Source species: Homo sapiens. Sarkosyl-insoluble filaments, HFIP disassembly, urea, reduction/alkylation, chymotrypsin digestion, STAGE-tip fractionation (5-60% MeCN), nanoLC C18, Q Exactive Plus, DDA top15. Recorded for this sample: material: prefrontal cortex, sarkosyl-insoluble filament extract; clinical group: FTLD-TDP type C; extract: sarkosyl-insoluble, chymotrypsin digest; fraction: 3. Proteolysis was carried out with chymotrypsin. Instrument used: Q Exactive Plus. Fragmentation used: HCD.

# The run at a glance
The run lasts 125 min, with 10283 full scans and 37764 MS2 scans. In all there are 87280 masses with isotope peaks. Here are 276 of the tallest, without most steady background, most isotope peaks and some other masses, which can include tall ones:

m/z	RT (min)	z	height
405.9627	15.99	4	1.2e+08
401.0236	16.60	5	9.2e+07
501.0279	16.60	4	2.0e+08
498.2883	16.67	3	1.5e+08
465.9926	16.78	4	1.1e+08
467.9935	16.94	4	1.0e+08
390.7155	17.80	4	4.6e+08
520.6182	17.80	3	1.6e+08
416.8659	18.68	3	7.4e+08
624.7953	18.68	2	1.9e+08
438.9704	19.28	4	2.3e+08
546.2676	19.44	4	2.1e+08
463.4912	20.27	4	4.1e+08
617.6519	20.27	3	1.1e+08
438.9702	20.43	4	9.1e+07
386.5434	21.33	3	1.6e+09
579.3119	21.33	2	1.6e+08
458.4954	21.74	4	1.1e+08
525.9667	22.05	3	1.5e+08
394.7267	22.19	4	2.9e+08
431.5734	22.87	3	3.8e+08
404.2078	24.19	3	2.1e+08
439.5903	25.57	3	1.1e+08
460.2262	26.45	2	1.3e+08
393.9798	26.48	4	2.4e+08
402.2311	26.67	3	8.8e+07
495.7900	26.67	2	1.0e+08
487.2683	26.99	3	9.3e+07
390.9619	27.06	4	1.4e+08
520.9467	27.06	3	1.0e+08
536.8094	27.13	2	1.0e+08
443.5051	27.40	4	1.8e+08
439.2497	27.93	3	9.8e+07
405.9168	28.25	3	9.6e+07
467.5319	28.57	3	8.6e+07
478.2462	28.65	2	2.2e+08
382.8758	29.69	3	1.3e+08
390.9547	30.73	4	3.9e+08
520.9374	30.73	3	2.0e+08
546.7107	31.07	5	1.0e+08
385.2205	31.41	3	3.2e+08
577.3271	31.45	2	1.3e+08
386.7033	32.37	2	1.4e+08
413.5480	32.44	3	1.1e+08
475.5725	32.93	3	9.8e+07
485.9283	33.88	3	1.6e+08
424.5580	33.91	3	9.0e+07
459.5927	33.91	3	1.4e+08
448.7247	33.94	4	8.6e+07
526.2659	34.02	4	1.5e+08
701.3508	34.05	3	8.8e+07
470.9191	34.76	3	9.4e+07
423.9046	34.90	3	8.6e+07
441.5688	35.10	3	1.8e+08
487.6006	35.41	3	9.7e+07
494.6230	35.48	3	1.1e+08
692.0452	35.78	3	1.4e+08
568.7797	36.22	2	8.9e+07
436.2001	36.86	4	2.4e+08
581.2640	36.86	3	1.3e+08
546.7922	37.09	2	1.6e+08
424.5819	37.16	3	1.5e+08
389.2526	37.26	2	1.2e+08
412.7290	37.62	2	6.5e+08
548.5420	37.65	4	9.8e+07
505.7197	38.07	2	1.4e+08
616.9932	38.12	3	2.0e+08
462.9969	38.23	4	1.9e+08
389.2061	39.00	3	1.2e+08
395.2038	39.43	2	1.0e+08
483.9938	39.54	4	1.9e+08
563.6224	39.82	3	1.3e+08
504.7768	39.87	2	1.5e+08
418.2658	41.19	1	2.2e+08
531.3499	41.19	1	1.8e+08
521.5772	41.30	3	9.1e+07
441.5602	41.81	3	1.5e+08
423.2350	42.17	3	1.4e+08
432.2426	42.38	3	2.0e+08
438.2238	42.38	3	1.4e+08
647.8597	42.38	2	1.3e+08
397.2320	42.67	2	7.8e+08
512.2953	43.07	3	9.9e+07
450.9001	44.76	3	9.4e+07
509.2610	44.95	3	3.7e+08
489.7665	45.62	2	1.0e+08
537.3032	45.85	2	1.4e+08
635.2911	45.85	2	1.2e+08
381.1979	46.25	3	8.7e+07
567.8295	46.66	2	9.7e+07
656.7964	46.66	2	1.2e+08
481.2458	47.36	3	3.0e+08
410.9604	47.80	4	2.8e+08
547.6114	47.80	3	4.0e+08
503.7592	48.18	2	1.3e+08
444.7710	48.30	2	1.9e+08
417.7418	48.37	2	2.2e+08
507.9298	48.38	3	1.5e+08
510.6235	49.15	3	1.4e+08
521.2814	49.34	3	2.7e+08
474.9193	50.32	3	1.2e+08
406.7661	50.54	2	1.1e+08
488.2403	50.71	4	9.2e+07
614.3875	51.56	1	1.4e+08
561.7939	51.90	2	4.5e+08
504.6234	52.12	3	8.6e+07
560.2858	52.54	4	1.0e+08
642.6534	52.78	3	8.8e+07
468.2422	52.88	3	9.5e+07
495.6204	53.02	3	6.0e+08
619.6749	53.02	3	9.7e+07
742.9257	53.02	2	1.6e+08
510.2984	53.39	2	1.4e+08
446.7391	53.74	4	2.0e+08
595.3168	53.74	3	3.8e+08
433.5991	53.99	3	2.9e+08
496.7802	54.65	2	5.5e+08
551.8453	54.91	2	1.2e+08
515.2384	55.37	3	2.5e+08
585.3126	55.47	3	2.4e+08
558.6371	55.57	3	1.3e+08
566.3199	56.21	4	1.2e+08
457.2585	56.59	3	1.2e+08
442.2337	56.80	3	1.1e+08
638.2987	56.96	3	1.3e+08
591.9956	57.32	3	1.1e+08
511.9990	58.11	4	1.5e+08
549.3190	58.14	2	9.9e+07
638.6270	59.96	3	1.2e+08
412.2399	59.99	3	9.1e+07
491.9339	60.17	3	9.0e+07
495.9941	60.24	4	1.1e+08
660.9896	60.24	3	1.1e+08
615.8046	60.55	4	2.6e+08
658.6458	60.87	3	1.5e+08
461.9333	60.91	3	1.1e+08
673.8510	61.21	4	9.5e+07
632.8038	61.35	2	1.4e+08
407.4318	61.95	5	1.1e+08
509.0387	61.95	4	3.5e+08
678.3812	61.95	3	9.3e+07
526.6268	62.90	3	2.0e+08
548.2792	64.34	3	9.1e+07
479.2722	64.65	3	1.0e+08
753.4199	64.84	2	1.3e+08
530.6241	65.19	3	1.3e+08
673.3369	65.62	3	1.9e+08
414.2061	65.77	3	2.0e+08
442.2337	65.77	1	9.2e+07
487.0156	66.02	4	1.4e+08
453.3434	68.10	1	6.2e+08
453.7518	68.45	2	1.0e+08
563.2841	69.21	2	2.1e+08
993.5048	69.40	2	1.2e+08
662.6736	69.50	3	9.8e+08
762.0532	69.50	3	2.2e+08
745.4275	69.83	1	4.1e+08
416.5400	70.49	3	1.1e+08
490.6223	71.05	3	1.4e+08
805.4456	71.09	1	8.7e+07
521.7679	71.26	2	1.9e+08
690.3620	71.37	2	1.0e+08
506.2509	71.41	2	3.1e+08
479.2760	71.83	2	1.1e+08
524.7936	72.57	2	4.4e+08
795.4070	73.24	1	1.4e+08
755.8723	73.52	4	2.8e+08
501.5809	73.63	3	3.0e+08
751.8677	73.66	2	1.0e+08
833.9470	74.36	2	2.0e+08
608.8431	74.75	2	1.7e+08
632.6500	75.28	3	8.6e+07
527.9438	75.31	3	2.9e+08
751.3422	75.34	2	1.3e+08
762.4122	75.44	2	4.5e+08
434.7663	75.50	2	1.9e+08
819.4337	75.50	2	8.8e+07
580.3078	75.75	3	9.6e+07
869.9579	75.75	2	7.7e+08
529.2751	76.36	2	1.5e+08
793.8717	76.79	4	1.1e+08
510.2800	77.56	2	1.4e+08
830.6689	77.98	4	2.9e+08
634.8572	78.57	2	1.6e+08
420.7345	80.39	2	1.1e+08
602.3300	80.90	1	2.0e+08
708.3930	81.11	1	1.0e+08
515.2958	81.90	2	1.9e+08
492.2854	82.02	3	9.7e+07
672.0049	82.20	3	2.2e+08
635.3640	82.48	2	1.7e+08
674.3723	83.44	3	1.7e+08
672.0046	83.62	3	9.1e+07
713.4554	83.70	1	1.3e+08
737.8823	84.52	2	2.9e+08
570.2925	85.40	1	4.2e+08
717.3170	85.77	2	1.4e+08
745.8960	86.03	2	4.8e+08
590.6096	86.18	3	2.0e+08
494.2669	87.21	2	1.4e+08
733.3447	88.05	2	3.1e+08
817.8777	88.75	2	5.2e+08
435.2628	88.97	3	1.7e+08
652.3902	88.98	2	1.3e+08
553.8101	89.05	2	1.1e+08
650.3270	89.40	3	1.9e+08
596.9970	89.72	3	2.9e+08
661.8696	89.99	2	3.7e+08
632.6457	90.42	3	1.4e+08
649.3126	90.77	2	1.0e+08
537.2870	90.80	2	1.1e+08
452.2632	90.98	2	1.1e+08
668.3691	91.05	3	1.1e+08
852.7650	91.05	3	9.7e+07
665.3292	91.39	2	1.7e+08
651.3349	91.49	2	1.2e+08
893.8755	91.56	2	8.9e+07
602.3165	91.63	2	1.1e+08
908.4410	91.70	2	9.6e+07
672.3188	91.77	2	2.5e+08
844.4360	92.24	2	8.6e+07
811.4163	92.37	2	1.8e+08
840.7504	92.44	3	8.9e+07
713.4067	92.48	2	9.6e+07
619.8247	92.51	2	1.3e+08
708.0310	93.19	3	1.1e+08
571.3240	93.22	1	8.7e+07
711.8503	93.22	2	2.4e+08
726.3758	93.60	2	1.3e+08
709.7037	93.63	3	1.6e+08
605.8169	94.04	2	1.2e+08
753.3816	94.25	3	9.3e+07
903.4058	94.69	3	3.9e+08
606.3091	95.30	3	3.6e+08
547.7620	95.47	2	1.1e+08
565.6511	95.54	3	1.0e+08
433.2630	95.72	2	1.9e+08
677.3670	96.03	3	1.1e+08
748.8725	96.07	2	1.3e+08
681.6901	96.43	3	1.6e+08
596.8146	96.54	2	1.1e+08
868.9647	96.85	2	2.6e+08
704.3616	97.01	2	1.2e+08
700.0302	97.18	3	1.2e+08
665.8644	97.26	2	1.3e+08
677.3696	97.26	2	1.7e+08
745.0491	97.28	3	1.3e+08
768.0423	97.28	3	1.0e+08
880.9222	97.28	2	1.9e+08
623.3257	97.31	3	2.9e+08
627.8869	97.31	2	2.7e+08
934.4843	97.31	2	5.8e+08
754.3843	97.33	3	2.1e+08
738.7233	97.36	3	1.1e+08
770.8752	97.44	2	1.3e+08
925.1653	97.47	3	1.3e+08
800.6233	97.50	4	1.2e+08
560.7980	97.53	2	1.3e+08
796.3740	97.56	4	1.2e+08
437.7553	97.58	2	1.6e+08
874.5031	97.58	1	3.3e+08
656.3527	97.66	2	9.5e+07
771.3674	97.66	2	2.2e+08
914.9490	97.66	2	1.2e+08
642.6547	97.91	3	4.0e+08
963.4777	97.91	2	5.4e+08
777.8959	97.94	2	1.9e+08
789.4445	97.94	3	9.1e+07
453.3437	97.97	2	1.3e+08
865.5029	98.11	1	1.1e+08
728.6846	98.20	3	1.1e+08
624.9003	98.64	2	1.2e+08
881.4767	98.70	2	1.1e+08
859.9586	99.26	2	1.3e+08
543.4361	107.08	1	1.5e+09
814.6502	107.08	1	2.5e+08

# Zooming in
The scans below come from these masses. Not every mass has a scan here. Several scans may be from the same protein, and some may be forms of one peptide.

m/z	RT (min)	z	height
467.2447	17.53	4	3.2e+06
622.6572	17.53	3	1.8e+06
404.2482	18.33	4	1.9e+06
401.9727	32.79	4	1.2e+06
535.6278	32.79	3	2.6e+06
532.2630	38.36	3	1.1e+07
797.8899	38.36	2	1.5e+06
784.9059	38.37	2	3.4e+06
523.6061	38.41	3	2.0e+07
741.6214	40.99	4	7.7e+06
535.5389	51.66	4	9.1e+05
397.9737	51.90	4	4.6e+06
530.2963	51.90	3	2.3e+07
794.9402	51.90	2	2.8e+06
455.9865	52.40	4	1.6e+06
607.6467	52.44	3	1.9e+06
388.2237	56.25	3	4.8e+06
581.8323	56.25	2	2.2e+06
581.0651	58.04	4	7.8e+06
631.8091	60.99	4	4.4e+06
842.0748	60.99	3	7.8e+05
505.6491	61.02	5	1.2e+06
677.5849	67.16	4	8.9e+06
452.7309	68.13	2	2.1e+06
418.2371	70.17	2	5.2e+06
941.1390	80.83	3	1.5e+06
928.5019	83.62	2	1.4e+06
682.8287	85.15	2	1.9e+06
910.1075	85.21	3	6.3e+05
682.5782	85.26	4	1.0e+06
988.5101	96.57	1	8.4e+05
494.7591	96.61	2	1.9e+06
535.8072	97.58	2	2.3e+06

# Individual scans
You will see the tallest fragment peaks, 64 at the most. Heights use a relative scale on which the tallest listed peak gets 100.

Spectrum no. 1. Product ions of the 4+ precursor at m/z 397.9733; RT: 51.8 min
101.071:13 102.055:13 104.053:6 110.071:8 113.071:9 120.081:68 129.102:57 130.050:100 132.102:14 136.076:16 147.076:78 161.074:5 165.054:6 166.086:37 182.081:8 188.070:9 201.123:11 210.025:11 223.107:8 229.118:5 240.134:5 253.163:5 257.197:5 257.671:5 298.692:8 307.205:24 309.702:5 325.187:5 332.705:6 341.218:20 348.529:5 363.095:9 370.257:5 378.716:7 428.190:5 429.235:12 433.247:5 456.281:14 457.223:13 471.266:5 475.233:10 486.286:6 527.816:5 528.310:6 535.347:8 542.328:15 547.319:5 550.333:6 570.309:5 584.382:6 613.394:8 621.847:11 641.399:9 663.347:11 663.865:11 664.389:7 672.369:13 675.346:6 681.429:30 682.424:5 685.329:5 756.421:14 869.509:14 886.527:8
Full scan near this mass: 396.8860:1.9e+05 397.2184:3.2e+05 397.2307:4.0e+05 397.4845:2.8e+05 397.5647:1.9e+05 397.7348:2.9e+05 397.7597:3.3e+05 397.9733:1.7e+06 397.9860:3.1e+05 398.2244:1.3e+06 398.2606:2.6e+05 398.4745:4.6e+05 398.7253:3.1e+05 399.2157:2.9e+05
Explained peaks: y(1) +Q = 147.076, b(2) +KK = 257.197, b(2)^2 = 129.102, b(5) +GDI = 542.328, b(6) +V = 641.399, b(7) +D = 756.421, b(7)^2 = 378.716, b(8) +I = 869.509, b(10)^2 +KG = 527.816, b(12)^2 +MG = 621.847, b(13)^2 +T = 672.369, y(1)-NH3 = 130.050, y(2)-NH3 = 229.118, int TV = 201.123, int VDIK = 456.281, immonium Q = 101.071, immonium M = 104.053
Peptide call: KKGDIVDIKGMGTVQ (very strong)

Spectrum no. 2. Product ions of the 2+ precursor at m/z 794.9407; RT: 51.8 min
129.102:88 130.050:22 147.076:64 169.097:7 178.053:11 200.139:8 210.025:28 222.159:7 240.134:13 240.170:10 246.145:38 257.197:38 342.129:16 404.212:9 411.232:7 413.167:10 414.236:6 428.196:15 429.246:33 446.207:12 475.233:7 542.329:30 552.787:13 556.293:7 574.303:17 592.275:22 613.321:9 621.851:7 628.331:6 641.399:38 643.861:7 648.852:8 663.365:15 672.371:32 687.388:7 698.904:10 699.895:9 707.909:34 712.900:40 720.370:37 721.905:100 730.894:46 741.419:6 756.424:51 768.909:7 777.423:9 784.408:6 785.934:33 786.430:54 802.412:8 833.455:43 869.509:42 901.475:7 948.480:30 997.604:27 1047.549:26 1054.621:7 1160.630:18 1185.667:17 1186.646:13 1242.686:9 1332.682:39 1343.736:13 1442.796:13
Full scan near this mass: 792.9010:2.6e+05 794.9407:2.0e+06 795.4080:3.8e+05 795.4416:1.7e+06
The same neutral mass as scan 1, at another charge and at about the same time. Shared peaks include scan 1's b(2), b(5), b(6), b(7), b(8), b(12)^2, b(13)^2 and y(1).
Explained peaks: y(1) +Q = 147.076, y(2) +V = 246.145, y(4) +GT = 404.212, y(6) +GM = 592.275, y(7) +K = 720.370, y(8) +I = 833.455, y(9) +D = 948.480, y(10) +V = 1047.549, y(11) +I = 1160.630, y(13) +GD = 1332.682, y(14)^2 +K = 730.894, b(2) +KK = 257.197, b(4) +GD = 429.246, b(5) +I = 542.329, b(6) +V = 641.399, b(7) +D = 756.424, b(8) +I = 869.509, b(9) +K = 997.604, b(10) +G = 1054.621, b(11) +M = 1185.667, b(12) +G = 1242.686, b(12)^2 = 621.851, b(13) +T = 1343.736, b(13)^2 = 672.371, b(14) +V = 1442.796, b(14)^2 = 721.905, y(1)-NH3 = 130.050, b(2)-NH3 = 240.170, b(4)-H2O = 411.232, b(13)-H2O^2 = 663.365, b(14)-H2O^2 = 712.900, p-H2O^2 = 785.934, p-NH3^2 = 786.430, int KGDI = 414.236
Peptide call: KKGDIVDIKGMGTVQ (very strong)

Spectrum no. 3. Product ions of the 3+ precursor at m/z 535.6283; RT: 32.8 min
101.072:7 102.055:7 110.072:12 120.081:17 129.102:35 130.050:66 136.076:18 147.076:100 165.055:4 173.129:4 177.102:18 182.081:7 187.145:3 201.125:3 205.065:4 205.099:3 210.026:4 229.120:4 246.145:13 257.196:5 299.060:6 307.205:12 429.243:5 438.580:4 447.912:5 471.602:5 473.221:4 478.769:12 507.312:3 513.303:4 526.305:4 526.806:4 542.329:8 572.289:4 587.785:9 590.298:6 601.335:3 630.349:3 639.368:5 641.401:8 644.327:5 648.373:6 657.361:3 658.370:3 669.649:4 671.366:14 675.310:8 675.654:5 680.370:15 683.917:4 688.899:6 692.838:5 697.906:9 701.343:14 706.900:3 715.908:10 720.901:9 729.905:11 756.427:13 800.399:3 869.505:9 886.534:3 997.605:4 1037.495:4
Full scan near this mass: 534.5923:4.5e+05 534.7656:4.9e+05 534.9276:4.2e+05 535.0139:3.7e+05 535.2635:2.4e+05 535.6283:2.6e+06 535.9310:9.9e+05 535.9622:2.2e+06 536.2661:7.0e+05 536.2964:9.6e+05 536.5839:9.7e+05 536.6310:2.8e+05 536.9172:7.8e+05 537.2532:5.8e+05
Compared with scan 2, the neutral mass is about 16.00 Da heavier. Recurring here: that scan's b(4), b(5), b(6), b(7), b(8), b(9), y(1) and y(2). Moved by the same mass, divided by the ion's charge: that scan's b(13)^2 to 680.370, b(14)^2 to 729.905.
Explained peaks: y(1) +Q = 147.076, y(2) +V = 246.145, b(2) +KK = 257.196, b(2)^2 = 129.102, b(4) +GD = 429.243, b(5) +I = 542.329, b(6) +V = 641.401, b(7) +D = 756.427, b(8) +I = 869.505, b(9) +K = 997.605, b(11)^2 +GM(+15.99) = 601.335, b(13)^2 +GT = 680.370, b(14)^2 +V = 729.905, y(1)-NH3 = 130.050, y(2)-NH3 = 229.120, b(13)-H2O^2 = 671.366, b(14)-H2O^2 = 720.901, int TV-CO = 173.129, int TV = 201.125, int GM(+15.99) = 205.065, immonium Q = 101.072
Peptide call: KKGDIVDIKGM(+15.99)GTVQ (very strong)

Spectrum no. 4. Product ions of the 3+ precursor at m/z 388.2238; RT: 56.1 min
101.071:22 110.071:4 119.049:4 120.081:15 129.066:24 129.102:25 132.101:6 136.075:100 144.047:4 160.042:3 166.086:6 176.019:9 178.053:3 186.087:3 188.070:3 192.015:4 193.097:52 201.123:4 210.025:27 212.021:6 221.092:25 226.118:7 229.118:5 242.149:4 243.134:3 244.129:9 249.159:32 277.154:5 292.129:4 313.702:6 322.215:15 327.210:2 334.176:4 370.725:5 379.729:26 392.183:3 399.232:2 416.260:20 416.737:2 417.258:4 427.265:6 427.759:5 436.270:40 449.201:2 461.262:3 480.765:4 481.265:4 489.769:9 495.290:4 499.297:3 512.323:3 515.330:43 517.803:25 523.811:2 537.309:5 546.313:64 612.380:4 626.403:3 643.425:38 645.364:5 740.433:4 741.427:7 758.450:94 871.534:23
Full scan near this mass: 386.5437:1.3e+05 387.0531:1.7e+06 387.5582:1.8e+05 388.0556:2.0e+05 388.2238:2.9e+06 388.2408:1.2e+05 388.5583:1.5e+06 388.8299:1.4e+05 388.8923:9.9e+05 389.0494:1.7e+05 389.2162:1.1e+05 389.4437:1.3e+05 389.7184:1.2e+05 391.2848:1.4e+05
Explained peaks: y(1) +L = 132.101, y(3) +RQ = 416.260, y(4) +V = 515.330, y(5) +K = 643.425, y(5)^2 = 322.215, y(6) +D = 758.450, y(6)^2 = 379.729, y(7) +I = 871.534, y(7)^2 = 436.270, y(8)^2 +Y = 517.803, y(9)^2 +G = 546.313, b(2) +AG = 129.066, b(3) +Y = 292.129, y(2)-H2O = 242.149, y(2)-NH3 = 243.134, y(3)-NH3 = 399.232, y(5)-NH3 = 626.403, y(5)-NH3^2 = 313.702, y(6)-H2O = 740.433, y(6)-NH3 = 741.427, y(6)-H2O^2 = 370.725, y(7)-H2O^2 = 427.265, y(7)-NH3^2 = 427.759, y(9)-H2O^2 = 537.309, a(2) = 101.071, int GY-CO = 193.097, int ID-CO = 201.123, int GY = 221.092, int ID = 229.118, int DK = 244.129, int YI-CO = 249.159, int YI = 277.154, int GYI = 334.176, int YID = 392.183, int GYID = 449.201, int DKVR = 499.297, immonium Y = 136.075
Peptide call: AGYIDKVRQL (very strong)

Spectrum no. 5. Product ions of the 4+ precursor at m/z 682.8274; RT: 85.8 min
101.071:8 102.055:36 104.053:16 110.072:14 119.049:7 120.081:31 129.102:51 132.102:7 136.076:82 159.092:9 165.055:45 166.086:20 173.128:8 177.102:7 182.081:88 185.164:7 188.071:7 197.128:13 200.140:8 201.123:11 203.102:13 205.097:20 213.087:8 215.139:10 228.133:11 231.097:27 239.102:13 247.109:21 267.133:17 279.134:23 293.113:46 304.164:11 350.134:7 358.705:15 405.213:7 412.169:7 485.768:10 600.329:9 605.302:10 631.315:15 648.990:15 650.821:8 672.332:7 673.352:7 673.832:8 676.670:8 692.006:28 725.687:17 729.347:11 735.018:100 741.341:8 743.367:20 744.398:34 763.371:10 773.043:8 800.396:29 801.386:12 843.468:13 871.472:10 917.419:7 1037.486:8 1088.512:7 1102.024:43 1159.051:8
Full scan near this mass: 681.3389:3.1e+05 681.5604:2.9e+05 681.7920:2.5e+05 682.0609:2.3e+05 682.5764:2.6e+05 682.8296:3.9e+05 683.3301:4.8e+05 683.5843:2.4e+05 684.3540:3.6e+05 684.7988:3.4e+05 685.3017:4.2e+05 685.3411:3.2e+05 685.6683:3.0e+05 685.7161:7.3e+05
Explained peaks: y(1) +Y = 182.081, y(3) +TE = 412.169, b(6) = 672.332, b(7) +A = 743.367, b(8) +K = 871.472, b(9)^2 +V = 485.768, b(12)^2 +NTD = 650.821, b(18)^3 = 648.990, b(19)^3 +E = 692.006, b(20)^2 +E = 1102.024, b(20)^3 = 735.018, y(2)-H2O = 293.113, a(8) = 843.468, int LS-CO = 173.128, int IT-H2O = 197.128, int AK = 200.140, int LS = 201.123, int TE-CO = 203.102, int TE-H2O = 213.087, int IT = 215.139, int TE = 231.097, immonium Q = 101.071, immonium E = 102.055, immonium M = 104.053, immonium Y = 136.076
Peptide call: DRLSEAAKVNTDAMRSAQEEITEY as its M+1 isotope (strong)

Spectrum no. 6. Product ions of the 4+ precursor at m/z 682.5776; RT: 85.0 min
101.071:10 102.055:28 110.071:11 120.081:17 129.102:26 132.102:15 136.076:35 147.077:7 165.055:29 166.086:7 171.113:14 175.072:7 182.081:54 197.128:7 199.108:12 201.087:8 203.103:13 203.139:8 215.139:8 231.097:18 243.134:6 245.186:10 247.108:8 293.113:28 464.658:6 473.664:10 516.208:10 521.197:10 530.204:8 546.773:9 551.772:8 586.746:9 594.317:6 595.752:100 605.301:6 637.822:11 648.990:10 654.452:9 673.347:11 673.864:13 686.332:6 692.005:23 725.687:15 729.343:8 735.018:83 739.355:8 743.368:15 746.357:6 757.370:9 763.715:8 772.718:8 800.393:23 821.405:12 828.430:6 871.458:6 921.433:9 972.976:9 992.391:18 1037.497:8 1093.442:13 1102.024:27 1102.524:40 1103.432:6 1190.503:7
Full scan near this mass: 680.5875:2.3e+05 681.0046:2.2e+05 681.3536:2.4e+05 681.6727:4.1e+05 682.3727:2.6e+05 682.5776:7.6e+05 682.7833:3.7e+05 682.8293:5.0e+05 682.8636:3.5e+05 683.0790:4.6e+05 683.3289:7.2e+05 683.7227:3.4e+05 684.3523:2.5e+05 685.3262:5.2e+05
Explained peaks: y(1) +Y = 182.081, b(7) = 743.368, b(8) +K = 871.458, b(18)^2 = 972.976, b(18)^3 = 648.990, b(19)^2 +E = 1037.497, b(19)^3 = 692.005, b(20)^2 +E = 1102.024, b(20)^3 = 735.018, b(21)^3 +I = 772.718, y(2)-H2O = 293.113, b(15)-NH3^2 = 821.405, immonium Q = 101.071, immonium E = 102.055, immonium Y = 136.076, b(20)^2 isotope = 1102.524
Peptide call: DRLSEAAKVNTDAMRSAQEEITEY (strong)

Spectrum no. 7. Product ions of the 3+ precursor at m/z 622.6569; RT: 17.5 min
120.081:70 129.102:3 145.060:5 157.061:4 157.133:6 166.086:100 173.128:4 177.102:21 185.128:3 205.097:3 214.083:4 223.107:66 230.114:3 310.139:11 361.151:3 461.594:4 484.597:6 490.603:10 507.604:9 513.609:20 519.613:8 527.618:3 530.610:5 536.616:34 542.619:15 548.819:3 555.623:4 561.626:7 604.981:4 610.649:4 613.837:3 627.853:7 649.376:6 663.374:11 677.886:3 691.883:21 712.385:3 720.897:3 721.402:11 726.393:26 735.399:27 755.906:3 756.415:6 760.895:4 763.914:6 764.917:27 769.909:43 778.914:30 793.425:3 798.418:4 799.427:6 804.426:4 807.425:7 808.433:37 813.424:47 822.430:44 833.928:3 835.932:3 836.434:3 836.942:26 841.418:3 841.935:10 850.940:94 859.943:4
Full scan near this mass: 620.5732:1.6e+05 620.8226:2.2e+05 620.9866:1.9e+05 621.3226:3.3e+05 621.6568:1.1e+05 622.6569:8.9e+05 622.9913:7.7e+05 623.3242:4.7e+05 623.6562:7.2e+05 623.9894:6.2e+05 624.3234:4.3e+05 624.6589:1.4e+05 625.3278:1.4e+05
Explained peaks: y(1) +F = 166.086, y(2) +G = 223.107, y(3) +S = 310.139, y(19)^2 = 841.418, b(2) +AL = 185.128, b(12)^2 = 548.819, b(14)^2 +SA = 627.853, b(15)^2 +A = 663.374, b(16)^2 +G = 691.883, b(17)^2 +S = 735.399, b(18)^2 +S = 778.914, b(19)^2 +S = 822.430, b(20)^2 +G = 850.940, y(2)-H2O = 205.097, b(17)-H2O^2 = 726.393, b(18)-H2O^2 = 769.909, b(19)-H2O^2 = 813.424, b(20)-H2O^2 = 841.935, a(2) = 157.133, int GS = 145.060, int SAA = 230.114, immonium F = 120.081
Peptide call: ALARKGGAGGTRSAAGSSSGF (strong)

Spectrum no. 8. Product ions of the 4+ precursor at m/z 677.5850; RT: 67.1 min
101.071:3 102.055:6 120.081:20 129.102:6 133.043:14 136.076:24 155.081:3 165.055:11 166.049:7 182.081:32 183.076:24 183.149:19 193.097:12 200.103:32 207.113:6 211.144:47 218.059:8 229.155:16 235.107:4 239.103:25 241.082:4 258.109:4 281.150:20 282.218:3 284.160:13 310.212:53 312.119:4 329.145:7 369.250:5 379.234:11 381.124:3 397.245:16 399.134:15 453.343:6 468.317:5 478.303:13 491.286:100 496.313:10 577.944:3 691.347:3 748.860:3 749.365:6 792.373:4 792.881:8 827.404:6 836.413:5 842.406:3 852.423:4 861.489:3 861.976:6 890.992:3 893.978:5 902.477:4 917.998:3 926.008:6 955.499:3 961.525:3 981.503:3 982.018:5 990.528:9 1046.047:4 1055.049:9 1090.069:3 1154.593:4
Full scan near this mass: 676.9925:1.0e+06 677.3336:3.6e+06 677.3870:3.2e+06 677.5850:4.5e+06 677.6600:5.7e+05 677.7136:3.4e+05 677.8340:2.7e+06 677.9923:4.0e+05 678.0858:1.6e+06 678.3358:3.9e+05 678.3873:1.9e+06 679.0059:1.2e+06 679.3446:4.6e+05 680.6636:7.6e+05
Explained peaks: y(1) +Y = 182.081, y(2) +G = 239.103, y(3) +C(+57.02) = 399.134, y(22)^3 = 836.413, b(2) +AQ = 200.103, b(3) +E = 329.145, b(8) = 827.404, b(18)^2 = 961.525, b(20)^2 +QE = 1090.069, y(3)-H2O = 381.124, b(2)-NH3 = 183.076, b(3)-NH3 = 312.119, immonium Q = 101.071, immonium E = 102.055, immonium C(cam) = 133.043, immonium Y = 136.076
Peptide call: AQEAEAARVDLQKKAQALQEEC(+57.02)GY as its M+1 isotope (strong)

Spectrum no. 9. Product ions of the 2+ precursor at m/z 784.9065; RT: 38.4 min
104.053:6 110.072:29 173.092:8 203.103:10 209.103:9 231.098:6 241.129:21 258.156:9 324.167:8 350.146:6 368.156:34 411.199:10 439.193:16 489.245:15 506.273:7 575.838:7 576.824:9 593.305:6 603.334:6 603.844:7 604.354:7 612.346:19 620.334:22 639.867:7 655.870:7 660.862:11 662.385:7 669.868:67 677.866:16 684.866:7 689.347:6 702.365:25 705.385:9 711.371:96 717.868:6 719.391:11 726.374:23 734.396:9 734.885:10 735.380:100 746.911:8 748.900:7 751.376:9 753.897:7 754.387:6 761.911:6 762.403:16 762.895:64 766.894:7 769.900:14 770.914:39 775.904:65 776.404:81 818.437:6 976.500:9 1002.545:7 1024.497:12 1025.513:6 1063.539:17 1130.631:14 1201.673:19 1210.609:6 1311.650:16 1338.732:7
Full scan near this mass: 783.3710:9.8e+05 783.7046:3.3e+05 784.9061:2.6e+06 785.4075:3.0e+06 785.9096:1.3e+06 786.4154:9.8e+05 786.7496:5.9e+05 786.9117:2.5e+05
Explained peaks: y(4) = 506.273, y(5) +S = 593.305, y(7) +SA = 751.376, y(10) +SSV = 1024.497, y(12) +SV = 1210.609, y(13) +T = 1311.650, b(2) +TR = 258.156, b(8) = 818.437, b(10) +SA = 976.500, b(11) +S = 1063.539, b(14)^2 +PSR = 702.365, y(4)-NH3 = 489.245, b(2)-NH3 = 241.129, p-H2O^2 = 775.904, p-H2O^2 isotope = 776.404
Peptide call: TRTSVSSVSASPSRF (very strong)

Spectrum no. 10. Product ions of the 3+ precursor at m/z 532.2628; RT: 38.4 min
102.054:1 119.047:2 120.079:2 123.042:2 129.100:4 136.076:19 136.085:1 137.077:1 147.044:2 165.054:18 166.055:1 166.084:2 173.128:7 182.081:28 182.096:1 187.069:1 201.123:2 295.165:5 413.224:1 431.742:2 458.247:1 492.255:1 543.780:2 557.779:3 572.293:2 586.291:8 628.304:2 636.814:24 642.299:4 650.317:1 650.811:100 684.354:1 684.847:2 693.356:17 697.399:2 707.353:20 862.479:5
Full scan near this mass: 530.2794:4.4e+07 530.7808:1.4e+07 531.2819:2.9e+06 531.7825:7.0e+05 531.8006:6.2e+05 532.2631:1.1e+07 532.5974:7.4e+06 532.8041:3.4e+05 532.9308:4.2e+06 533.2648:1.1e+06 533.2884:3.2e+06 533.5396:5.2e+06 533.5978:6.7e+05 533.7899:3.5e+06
Explained peaks: y(1) +Y = 182.081, y(2) +L = 295.165, b(3) +RQQ = 413.224, b(9)^2 = 492.255, b(10)^2 +M = 557.779, b(11)^2 +G = 586.291, b(12)^2 +E = 650.811, b(13)^2 +L = 707.353, b(12)-NH3^2 = 642.299, int GE = 187.069, immonium E = 102.054, immonium Y = 136.076, immonium Y isotope = 137.077
Peptide call: RQQQAGRSAMGELY (strong)

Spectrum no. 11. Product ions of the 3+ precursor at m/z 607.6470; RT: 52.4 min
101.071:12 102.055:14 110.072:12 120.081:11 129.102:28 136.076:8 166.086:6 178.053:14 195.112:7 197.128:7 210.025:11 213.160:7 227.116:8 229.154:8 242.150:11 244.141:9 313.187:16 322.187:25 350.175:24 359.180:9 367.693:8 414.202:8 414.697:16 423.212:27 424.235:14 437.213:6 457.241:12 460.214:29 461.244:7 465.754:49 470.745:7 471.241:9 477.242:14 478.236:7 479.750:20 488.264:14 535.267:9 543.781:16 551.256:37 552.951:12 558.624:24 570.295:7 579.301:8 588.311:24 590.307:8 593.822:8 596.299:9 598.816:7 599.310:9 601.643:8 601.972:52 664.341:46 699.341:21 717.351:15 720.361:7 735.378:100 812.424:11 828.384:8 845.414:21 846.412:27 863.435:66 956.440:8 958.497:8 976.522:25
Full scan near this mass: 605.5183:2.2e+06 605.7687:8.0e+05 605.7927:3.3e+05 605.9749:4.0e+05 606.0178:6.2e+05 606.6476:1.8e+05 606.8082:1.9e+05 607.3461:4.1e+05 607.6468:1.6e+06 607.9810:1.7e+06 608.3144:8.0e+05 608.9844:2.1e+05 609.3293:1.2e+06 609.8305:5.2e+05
Explained peaks: y(1) +F = 166.086, y(2) +R = 322.187, y(3) +D = 437.213, y(4) +N = 551.256, y(5) +L = 664.341, y(6) +A = 735.378, y(7) +Q = 863.435, y(8) +L = 976.522, b(2) +SR = 244.141, b(4) +SE = 460.214, b(5) +K = 588.311, b(6) +E = 717.351, b(6)^2 = 359.180, b(7) +Q = 845.414, b(7)^2 = 423.212, b(8) +L = 958.497, b(8)^2 = 479.750, b(9)^2 +Q = 543.781, b(10)^2 +A = 579.301, y(7)-NH3 = 846.412, b(2)-NH3 = 227.116, b(5)-H2O = 570.295, b(6)-H2O = 699.341, b(6)-H2O^2 = 350.175, b(7)-NH3 = 828.384, b(7)-H2O^2 = 414.202, b(7)-NH3^2 = 414.697, b(8)-H2O^2 = 470.745, b(8)-NH3^2 = 471.241, b(9)-NH3^2 = 535.267, p-H2O^3 = 601.643, p-NH3^3 = 601.972, int QL = 242.150, int LQA = 313.187, immonium Q = 101.071, immonium E = 102.055, immonium F = 120.081
Peptide call: SRSEKEQLQALNDRF (very strong)

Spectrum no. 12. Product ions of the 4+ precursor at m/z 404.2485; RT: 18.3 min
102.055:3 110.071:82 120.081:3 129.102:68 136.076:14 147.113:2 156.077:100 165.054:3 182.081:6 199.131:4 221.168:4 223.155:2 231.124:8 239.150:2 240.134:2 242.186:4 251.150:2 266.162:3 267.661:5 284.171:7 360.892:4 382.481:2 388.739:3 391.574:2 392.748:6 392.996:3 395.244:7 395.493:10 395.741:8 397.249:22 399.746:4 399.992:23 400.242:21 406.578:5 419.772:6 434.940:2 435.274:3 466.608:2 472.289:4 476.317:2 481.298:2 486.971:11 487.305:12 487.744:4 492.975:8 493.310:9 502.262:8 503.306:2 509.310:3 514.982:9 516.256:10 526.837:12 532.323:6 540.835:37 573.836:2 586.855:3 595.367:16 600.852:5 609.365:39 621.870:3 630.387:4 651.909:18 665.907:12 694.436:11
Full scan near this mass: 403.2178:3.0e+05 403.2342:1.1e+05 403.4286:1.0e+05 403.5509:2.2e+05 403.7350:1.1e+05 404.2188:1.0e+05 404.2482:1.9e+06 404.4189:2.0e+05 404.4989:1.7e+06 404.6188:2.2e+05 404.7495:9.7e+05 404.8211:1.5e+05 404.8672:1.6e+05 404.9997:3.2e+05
Explained peaks: y(1) +H = 156.077, y(2) +K = 284.171, y(3)^2 +I = 199.131, y(4)^2 +H = 267.661, y(12)^3 = 514.982, b(7)^2 = 419.772, b(8)^2 +I = 476.317, b(9)^2 +E = 540.835, b(9)^3 = 360.892, b(10)^2 +H = 609.365, b(10)^3 = 406.578, b(11)^2 +I = 665.907, b(12)^3 +K = 486.971, y(2)-H2O = 266.162, b(9)-NH3^2 = 532.323, b(10)-NH3^2 = 600.852, p-H2O^4 = 399.746, p-NH3^4 = 399.992, int HI-CO = 223.155, int IK = 242.186, int HI = 251.150, immonium E = 102.055, immonium H = 110.071, p-NH3^4 isotope = 400.242, b(12)^3 isotope = 487.305
Peptide call: AKRINVRIEHIKH (very strong)

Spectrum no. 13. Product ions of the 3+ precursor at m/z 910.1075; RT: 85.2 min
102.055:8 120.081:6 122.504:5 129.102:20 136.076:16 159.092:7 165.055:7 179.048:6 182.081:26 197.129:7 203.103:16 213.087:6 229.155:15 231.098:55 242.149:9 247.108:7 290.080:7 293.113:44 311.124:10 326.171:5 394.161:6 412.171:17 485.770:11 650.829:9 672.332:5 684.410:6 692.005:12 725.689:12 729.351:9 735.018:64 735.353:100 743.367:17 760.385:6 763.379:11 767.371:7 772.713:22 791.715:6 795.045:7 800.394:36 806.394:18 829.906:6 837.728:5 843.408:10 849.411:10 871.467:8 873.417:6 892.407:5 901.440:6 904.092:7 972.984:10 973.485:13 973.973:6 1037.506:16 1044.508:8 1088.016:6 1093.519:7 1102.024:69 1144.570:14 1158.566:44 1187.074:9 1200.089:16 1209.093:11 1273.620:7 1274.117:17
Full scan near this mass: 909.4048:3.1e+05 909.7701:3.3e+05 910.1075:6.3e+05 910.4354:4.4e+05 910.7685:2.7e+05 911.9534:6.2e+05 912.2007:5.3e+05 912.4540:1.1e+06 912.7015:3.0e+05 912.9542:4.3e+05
Explained peaks: y(1) +Y = 182.081, y(2) +E = 311.124, y(3) +T = 412.171, b(6) = 672.332, b(7) +A = 743.367, b(8) +K = 871.467, b(9)^2 +V = 485.770, b(12)^2 +NTD = 650.829, b(18)^2 = 972.984, b(19)^2 +E = 1037.506, b(20)^2 +E = 1102.024, b(21)^2 +I = 1158.566, b(22)^2 +T = 1209.093, b(23)^2 +E = 1273.620, y(2)-H2O = 293.113, y(3)-H2O = 394.161, b(20)-NH3^2 = 1093.519, b(22)-H2O^2 = 1200.089, p-NH3^3 = 904.092, immonium E = 102.055, immonium Y = 136.076, b(18)^2 isotope = 973.485, b(23)^2 isotope = 1274.117
Peptide call: DRLSEAAKVNTDAMRSAQEEITEY as its M+1 isotope (strong)

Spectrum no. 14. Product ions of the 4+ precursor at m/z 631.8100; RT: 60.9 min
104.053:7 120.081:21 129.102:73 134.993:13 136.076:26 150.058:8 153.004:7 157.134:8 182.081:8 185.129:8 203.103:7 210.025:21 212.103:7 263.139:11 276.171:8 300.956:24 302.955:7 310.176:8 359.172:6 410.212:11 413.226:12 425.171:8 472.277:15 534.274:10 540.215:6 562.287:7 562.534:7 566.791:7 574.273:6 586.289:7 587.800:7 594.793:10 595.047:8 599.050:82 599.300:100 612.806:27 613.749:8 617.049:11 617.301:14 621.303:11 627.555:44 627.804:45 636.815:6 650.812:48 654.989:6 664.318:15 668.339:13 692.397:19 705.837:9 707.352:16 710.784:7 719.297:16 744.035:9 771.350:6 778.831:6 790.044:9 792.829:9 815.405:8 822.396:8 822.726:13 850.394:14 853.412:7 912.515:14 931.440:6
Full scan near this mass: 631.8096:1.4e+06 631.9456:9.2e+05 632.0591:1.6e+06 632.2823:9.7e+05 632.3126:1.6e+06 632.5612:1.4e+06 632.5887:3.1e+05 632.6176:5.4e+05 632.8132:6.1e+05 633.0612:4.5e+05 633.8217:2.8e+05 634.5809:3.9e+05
Relative to scan 10, this peptide measures about 929.44 Da heavier. Shared peaks include that scan's b(3), b(11)^2, b(12)^2 and b(13)^2.
Explained peaks: y(1) +M = 150.058, y(4) +VRE = 534.274, y(6)^2 +RE = 410.212, y(9)^2 +LYE = 612.806, y(11)^2 +GE = 705.837, y(12)^2 +M = 771.350, y(14)^2 +SA = 850.394, y(20)^3 = 790.044, b(3) +RQQ = 413.226, b(11)^2 = 586.289, b(12)^2 +E = 650.812, b(13)^2 +L = 707.352, b(15)^2 +YE = 853.412, b(16)^2 +R = 931.440, b(16)^3 = 621.303, b(17)^3 +E = 664.318, p-NH3^4 = 627.555, immonium M = 104.053, immonium Y = 136.076, p-NH3^4 isotope = 627.804
Peptide call: RQQQAGRSAMGELYEREVREM (very strong)

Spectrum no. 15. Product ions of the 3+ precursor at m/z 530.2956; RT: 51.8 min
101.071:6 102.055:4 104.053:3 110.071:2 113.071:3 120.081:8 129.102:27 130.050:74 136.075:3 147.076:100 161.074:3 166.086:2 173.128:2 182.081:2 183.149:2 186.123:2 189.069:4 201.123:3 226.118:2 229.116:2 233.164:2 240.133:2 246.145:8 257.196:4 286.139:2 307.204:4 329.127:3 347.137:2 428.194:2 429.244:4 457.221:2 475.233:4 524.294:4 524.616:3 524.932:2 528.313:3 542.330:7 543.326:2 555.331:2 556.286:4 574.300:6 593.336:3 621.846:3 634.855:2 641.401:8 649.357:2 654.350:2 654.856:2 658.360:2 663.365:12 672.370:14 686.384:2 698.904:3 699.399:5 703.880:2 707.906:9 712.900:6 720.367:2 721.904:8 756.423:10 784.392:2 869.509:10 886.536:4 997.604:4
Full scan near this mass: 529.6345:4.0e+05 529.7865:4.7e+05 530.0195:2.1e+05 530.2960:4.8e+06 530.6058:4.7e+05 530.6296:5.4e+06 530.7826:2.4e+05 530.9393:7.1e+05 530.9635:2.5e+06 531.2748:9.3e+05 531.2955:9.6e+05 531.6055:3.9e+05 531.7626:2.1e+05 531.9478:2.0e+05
Same neutral mass as scan 1, in a different charge state and at about the same time. Recurring here: that scan's b(2)^2, b(5), b(6), b(7), b(8), b(12)^2, b(13)^2 and y(1).
Explained peaks: y(1) +Q = 147.076, y(2) +V = 246.145, y(7) = 720.367, b(2) +KK = 257.196, b(2)^2 = 129.102, b(4) +GD = 429.244, b(5) +I = 542.330, b(6) +V = 641.401, b(7) +D = 756.423, b(8) +I = 869.509, b(9) +K = 997.604, b(11)^2 +GM = 593.336, b(12)^2 +G = 621.846, b(13)^2 +T = 672.370, b(14)^2 +V = 721.904, y(1)-NH3 = 130.050, y(2)-NH3 = 229.116, b(13)-H2O^2 = 663.365, b(14)-H2O^2 = 712.900, p-H2O^3 = 524.294, p-NH3^3 = 524.616, int GM-CO = 161.074, int TV-CO = 173.128, int KG = 186.123, int GM = 189.069, int TV = 201.123, int GDI = 286.139, int GMGT = 347.137, immonium Q = 101.071, immonium M = 104.053
Peptide call: KKGDIVDIKGMGTVQ (very strong)

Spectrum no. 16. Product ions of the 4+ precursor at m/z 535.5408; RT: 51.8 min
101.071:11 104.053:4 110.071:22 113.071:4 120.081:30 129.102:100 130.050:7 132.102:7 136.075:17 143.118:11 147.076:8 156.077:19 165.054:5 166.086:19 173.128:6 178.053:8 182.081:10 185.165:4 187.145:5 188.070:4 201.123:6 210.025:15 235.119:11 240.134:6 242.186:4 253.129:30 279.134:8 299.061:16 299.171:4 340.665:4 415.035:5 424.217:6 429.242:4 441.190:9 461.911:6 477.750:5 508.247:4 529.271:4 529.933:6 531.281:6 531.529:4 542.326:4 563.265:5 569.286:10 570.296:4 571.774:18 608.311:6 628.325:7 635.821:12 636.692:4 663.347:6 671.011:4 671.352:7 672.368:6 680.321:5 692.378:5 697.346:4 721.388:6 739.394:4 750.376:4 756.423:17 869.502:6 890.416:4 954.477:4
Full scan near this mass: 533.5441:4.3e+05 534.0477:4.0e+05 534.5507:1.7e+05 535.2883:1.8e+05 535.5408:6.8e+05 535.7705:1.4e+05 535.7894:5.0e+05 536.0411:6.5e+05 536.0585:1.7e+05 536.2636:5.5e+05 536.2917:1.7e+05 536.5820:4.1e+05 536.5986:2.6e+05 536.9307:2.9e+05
Relative to scan 2, the neutral mass is about 550.27 Da heavier. Shared peaks include that scan's b(4), b(5), b(7), b(8) and b(13)^2. Shifted by that mass: scan 2's y(1) to 697.346 (y(6) here), y(4) to 954.477 (y(9) here).
Explained peaks: y(1) +H = 156.077, y(2) +P = 253.129, y(4) +GM = 441.190, y(5) +K = 569.286, y(6) +Q = 697.346, y(9) +GTV = 954.477, y(9)^2 = 477.750, y(11)^2 +GM = 571.774, y(12)^2 +K = 635.821, y(12)^3 = 424.217, y(13)^3 +I = 461.911, y(18)^3 = 628.325, y(19)^3 +K = 671.011, b(2)^2 +KK = 129.102, b(4) +GD = 429.242, b(5) +I = 542.326, b(7) +VD = 756.423, b(8) +I = 869.502, b(13)^2 = 672.368, y(2)-H2O = 235.119, y(6)-NH3 = 680.321, y(6)-NH3^2 = 340.665, y(11)-NH3^2 = 563.265, b(7)-NH3 = 739.394, p-NH3^4 = 531.281, int TV-CO = 173.128, int TV = 201.123, int IK = 242.186, immonium Q = 101.071, immonium M = 104.053, immonium H = 110.071, p-NH3^4 isotope = 531.529
Peptide call: KKGDIVDIKGMGTVQKGMPH (very strong)

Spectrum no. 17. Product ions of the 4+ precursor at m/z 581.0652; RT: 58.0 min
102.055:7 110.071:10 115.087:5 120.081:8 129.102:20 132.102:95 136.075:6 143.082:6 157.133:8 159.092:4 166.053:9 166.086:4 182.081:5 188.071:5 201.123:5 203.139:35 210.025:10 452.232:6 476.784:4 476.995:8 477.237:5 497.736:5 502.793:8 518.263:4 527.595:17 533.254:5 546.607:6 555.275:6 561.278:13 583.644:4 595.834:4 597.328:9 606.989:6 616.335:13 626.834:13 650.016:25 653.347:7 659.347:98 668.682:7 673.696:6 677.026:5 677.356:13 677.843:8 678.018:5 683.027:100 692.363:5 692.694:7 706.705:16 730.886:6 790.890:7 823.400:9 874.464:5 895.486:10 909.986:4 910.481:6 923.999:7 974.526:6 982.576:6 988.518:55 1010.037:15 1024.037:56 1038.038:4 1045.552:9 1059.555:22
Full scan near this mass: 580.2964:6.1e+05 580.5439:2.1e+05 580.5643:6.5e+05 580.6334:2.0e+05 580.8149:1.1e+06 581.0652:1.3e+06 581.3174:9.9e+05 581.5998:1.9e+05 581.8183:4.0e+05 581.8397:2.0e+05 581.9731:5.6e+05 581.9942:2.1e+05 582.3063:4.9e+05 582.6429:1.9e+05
Explained peaks: y(1) +L = 132.102, y(2) +A = 203.139, b(8) = 982.576, b(10)^2 +AH = 595.834, b(15)^2 = 895.486, b(15)^3 = 597.328, b(16)^2 +G = 923.999, b(16)^3 = 616.335, b(17)^2 +E = 988.518, b(17)^3 = 659.347, b(18)^2 +A = 1024.037, b(18)^3 = 683.027, b(19)^2 +A = 1059.555, b(19)^3 = 706.705, a(2) = 201.123, int AA-CO = 115.087, int AA = 143.082, immonium E = 102.055, immonium H = 110.071
Peptide call: IDKVRQLEAHNRSLEGEAAAL as its M+1 isotope (strong)

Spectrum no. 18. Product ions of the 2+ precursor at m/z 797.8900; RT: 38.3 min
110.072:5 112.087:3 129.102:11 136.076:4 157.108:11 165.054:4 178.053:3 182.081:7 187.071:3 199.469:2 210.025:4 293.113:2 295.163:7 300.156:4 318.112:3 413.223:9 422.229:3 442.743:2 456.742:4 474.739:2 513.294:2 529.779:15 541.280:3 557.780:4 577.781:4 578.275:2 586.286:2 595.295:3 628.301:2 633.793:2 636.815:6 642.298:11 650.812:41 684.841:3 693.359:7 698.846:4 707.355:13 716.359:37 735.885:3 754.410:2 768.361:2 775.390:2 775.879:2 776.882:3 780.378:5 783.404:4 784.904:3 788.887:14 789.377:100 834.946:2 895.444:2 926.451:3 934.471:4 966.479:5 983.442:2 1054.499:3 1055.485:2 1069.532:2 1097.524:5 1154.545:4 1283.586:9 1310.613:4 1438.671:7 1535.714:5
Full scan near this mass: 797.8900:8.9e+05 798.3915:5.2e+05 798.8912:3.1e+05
The same neutral mass as scan 10, in a different charge state and at about the same time. Shared peaks include scan 10's b(3), b(10)^2, b(11)^2, b(12)^2, b(13)^2, y(1) and y(2).
Explained peaks: y(1) +Y = 182.081, y(2) +L = 295.163, y(8) = 926.451, y(9) +G = 983.442, y(10) +A = 1054.499, y(12) +QQ = 1310.613, y(13) +Q = 1438.671, b(3) +RQQ = 413.223, b(4) +Q = 541.280, b(8)^2 = 456.742, b(10)^2 +AM = 557.780, b(11)^2 +G = 586.286, b(12)^2 +E = 650.812, b(13)^2 +L = 707.355, b(5)-NH3 = 595.295, b(8)-NH3 = 895.444, b(9)-NH3 = 966.479, b(10)-NH3 = 1097.524, b(11)-NH3 = 1154.545, b(11)-NH3^2 = 577.781, b(12)-NH3 = 1283.586, b(12)-NH3^2 = 642.298, b(13)-NH3^2 = 698.846, p-H2O^2 = 788.887, p-NH3^2 = 789.377, int GE = 187.071, int GEL = 300.156, int MGE = 318.112, immonium R-NH3 = 112.087, immonium Y = 136.076
Peptide call: RQQQAGRSAMGELY (very strong)

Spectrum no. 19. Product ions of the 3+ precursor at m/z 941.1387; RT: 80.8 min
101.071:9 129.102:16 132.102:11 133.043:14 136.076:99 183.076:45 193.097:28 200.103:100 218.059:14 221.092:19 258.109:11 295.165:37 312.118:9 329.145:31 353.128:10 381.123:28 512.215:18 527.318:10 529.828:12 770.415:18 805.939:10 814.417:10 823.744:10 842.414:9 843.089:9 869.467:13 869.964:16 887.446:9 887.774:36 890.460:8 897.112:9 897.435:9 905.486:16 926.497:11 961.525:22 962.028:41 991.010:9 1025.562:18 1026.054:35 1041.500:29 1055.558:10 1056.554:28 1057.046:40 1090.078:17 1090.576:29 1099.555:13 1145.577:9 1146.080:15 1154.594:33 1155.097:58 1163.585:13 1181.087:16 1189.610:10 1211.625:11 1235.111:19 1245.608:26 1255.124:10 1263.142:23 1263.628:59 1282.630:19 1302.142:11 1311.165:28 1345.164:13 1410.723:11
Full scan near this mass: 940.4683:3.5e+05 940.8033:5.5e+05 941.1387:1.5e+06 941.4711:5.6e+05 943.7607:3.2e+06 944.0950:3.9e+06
Explained peaks: y(1) +L = 132.102, y(2) +Y = 295.165, y(4) +C(+57.02)G = 512.215, y(15)^2 = 890.460, y(23)^2 = 1311.165, b(2) +AQ = 200.103, b(3) +E = 329.145, b(10) = 1041.500, b(11) +L = 1154.594, b(12) +Q = 1282.630, b(13) +K = 1410.723, b(16)^2 +KAQ(+0.98) = 869.964, b(17)^2 +A = 905.486, b(18)^2 +L = 962.028, b(19)^2 +Q = 1026.054, b(20)^2 +E = 1090.576, b(21)^2 +E = 1155.097, b(22)^2 +C(+57.02) = 1235.111, b(23)^2 +G = 1263.628, b(24)^2 +Y = 1345.164, y(23)-H2O^2 = 1302.142, b(2)-NH3 = 183.076, b(3)-NH3 = 312.118, b(21)-H2O^2 = 1146.080, b(23)-NH3^2 = 1255.124, int GY-CO = 193.097, int C(+57.02)G = 218.059, int GY = 221.092, int QE = 258.109, int C(+57.02)GY = 381.123, immonium Q = 101.071, immonium C(cam) = 133.043, immonium Y = 136.076
Peptide call: AQEAEAARVDLQKKAQ(+0.98)ALQEEC(+57.02)GYL as its M+1 isotope (very weak); alternatively AQEAEAARVDLQKKAQALQEEC(+57.02)GYL as its M+2 isotope (very weak); alternatively AQEAEAARVDLQKKAQALQ(+0.98)EEC(+57.02)GYL as its M+1 isotope (very weak); alternatively AQEAEAARVDLQ(+0.98)KKAQALQEEC(+57.02)GYL as its M+1 isotope (very weak)
Deamidation and a 13C precursor both add about 1 Da.

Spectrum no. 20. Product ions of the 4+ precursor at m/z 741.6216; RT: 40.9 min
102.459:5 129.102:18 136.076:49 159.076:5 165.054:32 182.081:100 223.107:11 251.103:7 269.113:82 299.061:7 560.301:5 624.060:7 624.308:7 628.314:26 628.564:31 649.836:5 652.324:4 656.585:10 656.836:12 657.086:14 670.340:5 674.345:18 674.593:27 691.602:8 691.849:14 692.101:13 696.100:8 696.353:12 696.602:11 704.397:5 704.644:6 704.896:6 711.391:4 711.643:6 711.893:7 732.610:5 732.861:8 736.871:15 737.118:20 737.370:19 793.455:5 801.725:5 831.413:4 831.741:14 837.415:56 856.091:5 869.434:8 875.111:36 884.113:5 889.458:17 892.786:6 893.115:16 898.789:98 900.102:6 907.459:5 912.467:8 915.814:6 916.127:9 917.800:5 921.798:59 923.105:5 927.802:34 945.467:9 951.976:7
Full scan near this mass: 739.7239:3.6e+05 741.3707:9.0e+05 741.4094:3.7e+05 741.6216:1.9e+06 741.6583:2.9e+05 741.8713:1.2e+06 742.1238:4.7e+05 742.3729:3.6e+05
Explained peaks: y(1) +Y = 182.081, y(2) +S = 269.113, y(20)^3 = 801.725, y(24)^3 = 945.467, b(5) = 560.301, b(8) +SLE = 889.458, b(16)^2 = 951.976, b(21)^3 = 837.415, b(22)^3 +I = 875.111, b(23)^3 +A = 898.789, b(24)^3 +S = 927.802, y(2)-H2O = 251.103, p-H2O^4 = 736.871, p-NH3^4 = 737.118, int AS = 159.076, immonium Y = 136.076, p-NH3^4 isotope = 737.370
Peptide call: KSTKDSLERQRSELEDRHQADIASY as its M+1 isotope (strong)

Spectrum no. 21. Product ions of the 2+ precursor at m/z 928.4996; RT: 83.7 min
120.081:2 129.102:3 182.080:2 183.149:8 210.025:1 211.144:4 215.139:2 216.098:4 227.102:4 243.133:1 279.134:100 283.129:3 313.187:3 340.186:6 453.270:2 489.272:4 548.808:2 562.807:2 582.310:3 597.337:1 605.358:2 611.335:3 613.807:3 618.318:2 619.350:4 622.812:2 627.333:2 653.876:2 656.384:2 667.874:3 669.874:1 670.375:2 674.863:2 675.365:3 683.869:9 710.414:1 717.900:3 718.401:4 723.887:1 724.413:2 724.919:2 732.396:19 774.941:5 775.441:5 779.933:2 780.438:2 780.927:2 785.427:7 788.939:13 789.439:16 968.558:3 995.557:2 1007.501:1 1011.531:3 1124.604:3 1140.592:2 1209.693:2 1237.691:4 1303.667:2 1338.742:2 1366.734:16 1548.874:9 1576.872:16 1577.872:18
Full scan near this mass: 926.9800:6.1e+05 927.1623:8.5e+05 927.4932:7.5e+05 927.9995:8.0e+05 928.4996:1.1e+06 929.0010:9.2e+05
Explained peaks: y(1) +Y = 182.080, y(2) +P = 279.134, y(4) +PI = 489.272, y(5) +E = 618.318, b(6) = 656.384, b(7) +E = 785.427, b(9) +PE = 1011.531, b(10) +L = 1124.604, b(10)^2 = 562.807, b(11) +L = 1237.691, b(11)^2 = 619.350, b(12) +E = 1366.734, b(12)^2 = 683.869, b(13)^2 +P = 732.396, b(14) +I = 1576.872, b(14)^2 = 788.939, b(12)-H2O^2 = 674.863, b(13)-NH3^2 = 723.887, b(14)-H2O^2 = 779.933, a(11) = 1209.693, a(12) = 1338.742, a(14) = 1548.874, int PI-CO = 183.149, int PI = 211.144, int EL-CO = 215.139, int TN = 216.098, int EP = 227.102, int EL = 243.133, int PEL = 340.186, int PELL = 453.270, int PELLE = 582.310, b(12)-H2O^2 isotope = 675.365, b(14)-H2O^2 isotope = 780.438, b(14)^2 isotope = 789.439, b(14) isotope = 1577.872
Peptide call: VRTNGKEPELLEPIPY as its M+1 isotope (very strong)

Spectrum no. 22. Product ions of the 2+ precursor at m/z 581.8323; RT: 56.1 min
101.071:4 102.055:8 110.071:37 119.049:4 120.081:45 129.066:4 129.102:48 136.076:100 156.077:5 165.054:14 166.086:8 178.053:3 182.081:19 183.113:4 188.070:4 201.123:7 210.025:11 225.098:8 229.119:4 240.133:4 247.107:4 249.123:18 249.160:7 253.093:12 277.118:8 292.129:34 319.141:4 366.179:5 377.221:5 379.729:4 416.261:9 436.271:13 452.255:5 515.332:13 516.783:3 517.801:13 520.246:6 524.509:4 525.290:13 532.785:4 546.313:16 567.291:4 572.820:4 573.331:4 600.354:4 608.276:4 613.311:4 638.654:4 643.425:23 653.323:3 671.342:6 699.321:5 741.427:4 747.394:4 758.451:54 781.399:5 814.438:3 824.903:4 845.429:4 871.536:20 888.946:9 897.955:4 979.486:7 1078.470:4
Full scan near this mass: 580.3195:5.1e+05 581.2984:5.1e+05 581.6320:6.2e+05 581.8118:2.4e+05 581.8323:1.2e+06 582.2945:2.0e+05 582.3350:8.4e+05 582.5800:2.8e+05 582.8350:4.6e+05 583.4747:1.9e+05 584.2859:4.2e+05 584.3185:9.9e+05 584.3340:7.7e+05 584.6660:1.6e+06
The same neutral mass as scan 4, in a different charge state and at about the same time. Shared peaks include that scan's y(4), y(5), y(6), y(6)^2, y(7), y(7)^2, y(8)^2 and y(9)^2.
Explained peaks: y(3) +RQL = 416.261, y(4) +V = 515.332, y(5) +K = 643.425, y(6) +D = 758.451, y(6)^2 = 379.729, y(7) +I = 871.536, y(7)^2 = 436.271, y(8)^2 +Y = 517.801, y(9)^2 +G = 546.313, b(2) +AG = 129.066, b(3) +Y = 292.129, b(8)^2 = 452.255, y(6)-NH3 = 741.427, a(2) = 101.071, int ID-CO = 201.123, int ID = 229.119, immonium Y = 136.076
Peptide call: AGYIDKVRQL (very strong)

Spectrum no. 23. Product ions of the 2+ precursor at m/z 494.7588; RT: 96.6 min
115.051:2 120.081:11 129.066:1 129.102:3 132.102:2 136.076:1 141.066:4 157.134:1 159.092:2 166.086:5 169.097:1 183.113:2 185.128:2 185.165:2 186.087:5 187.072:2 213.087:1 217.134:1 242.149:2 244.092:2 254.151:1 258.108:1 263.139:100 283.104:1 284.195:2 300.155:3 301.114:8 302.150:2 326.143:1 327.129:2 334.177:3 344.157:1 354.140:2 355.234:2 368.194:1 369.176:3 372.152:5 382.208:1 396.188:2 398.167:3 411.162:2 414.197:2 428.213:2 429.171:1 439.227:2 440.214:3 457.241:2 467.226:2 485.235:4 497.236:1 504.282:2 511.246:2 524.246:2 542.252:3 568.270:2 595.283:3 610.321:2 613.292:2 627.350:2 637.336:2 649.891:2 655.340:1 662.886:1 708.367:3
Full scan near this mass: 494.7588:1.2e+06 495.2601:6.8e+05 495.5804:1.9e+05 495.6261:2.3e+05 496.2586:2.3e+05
Explained peaks: y(1) +F = 166.086, y(2) +P = 263.139, y(3) +A = 334.177, y(5) +LG = 504.282, b(2) +GG = 115.051, b(3) +A = 186.087, b(4) +D = 301.114, b(5) +A = 372.152, b(6) +L = 485.235, b(8) +LG = 655.340, b(4)-H2O = 283.104, b(5)-H2O = 354.140, b(6)-H2O = 467.226, b(8)-H2O = 637.336, b(9)-H2O = 708.367, a(5) = 344.157, a(6) = 457.241, a(8) = 627.350, int GA = 129.066, int AL-CO = 157.134, int AP = 169.097, int AL = 185.128, int AD = 187.072, int LGA = 242.149, int GAD = 244.092, int ADA = 258.108, int LLG = 284.195, int DAL = 300.155, int ALLG = 355.234, immonium F = 120.081
Peptide call: GGADALLGAPF (very strong)

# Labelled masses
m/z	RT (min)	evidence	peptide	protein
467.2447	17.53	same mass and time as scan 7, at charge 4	ALARKGGAGGTRSAAGSSSGF	NEFH
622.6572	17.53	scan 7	ALARKGGAGGTRSAAGSSSGF	NEFH
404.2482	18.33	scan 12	AKRINVRIEHIKH	RPL21
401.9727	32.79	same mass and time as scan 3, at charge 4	KKGDIVDIKGM(+15.99)GTVQ	RPL21
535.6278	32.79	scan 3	KKGDIVDIKGM(+15.99)GTVQ	RPL21
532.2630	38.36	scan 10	RQQQAGRSAMGELY	NEFH
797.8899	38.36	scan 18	RQQQAGRSAMGELY	NEFH
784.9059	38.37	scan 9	TRTSVSSVSASPSRF	NEFH
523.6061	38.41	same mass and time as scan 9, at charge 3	TRTSVSSVSASPSRF	NEFH
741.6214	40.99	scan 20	KSTKDSLERQRSELEDRHQADIASY as its M+1 isotope	NEFH
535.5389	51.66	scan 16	KKGDIVDIKGMGTVQKGMPH	RPL21
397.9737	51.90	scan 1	KKGDIVDIKGMGTVQ	RPL21
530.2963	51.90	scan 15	KKGDIVDIKGMGTVQ	RPL21
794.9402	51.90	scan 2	KKGDIVDIKGMGTVQ	RPL21
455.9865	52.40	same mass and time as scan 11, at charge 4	SRSEKEQLQALNDRF	NEFH
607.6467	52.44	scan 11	SRSEKEQLQALNDRF	NEFH
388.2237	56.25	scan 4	AGYIDKVRQL	NEFH
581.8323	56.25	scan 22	AGYIDKVRQL	NEFH
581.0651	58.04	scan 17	IDKVRQLEAHNRSLEGEAAAL as its M+1 isotope	NEFH
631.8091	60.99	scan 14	RQQQAGRSAMGELYEREVREM	NEFH
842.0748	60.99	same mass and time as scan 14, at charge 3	RQQQAGRSAMGELYEREVREM	NEFH
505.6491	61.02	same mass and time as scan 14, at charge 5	RQQQAGRSAMGELYEREVREM	NEFH
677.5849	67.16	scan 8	AQEAEAARVDLQKKAQALQEEC(+57.02)GY as its M+1 isotope	NEFH
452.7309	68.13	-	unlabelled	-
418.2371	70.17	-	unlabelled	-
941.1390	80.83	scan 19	AQEAEAARVDLQKKAQ(+0.98)ALQEEC(+57.02)GYL as its M+1 isotope (uncertain)	NEFH
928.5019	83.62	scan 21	VRTNGKEPELLEPIPY as its M+1 isotope	RPL21
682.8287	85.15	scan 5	DRLSEAAKVNTDAMRSAQEEITEY as its M+1 isotope	NEFH
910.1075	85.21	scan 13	DRLSEAAKVNTDAMRSAQEEITEY as its M+1 isotope	NEFH
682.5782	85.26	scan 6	DRLSEAAKVNTDAMRSAQEEITEY	NEFH
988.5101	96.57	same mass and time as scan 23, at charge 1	GGADALLGAPF	NEFH
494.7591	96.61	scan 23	GGADALLGAPF	NEFH
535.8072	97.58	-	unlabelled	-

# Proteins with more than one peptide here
- Scans 1, 2, 3, 12, 15, 16 and 21: 4 peptides of Large ribosomal subunit protein eL21 (RPL21, P46778). These scans cover residues 35-54, 86-98 and 141-156 of its 160 residues.
- Scans 4, 5, 6, 7, 8, 9, 10, 11, 13, 14, 17, 18, 19, 20, 22 and 23: 12 peptides of Neurofilament heavy polypeptide (NEFH, P12036). These scans cover residues 5-15, 27-47, 51-65, 94-153, 206-230, 298-321 and 336-360 of its 1020 residues.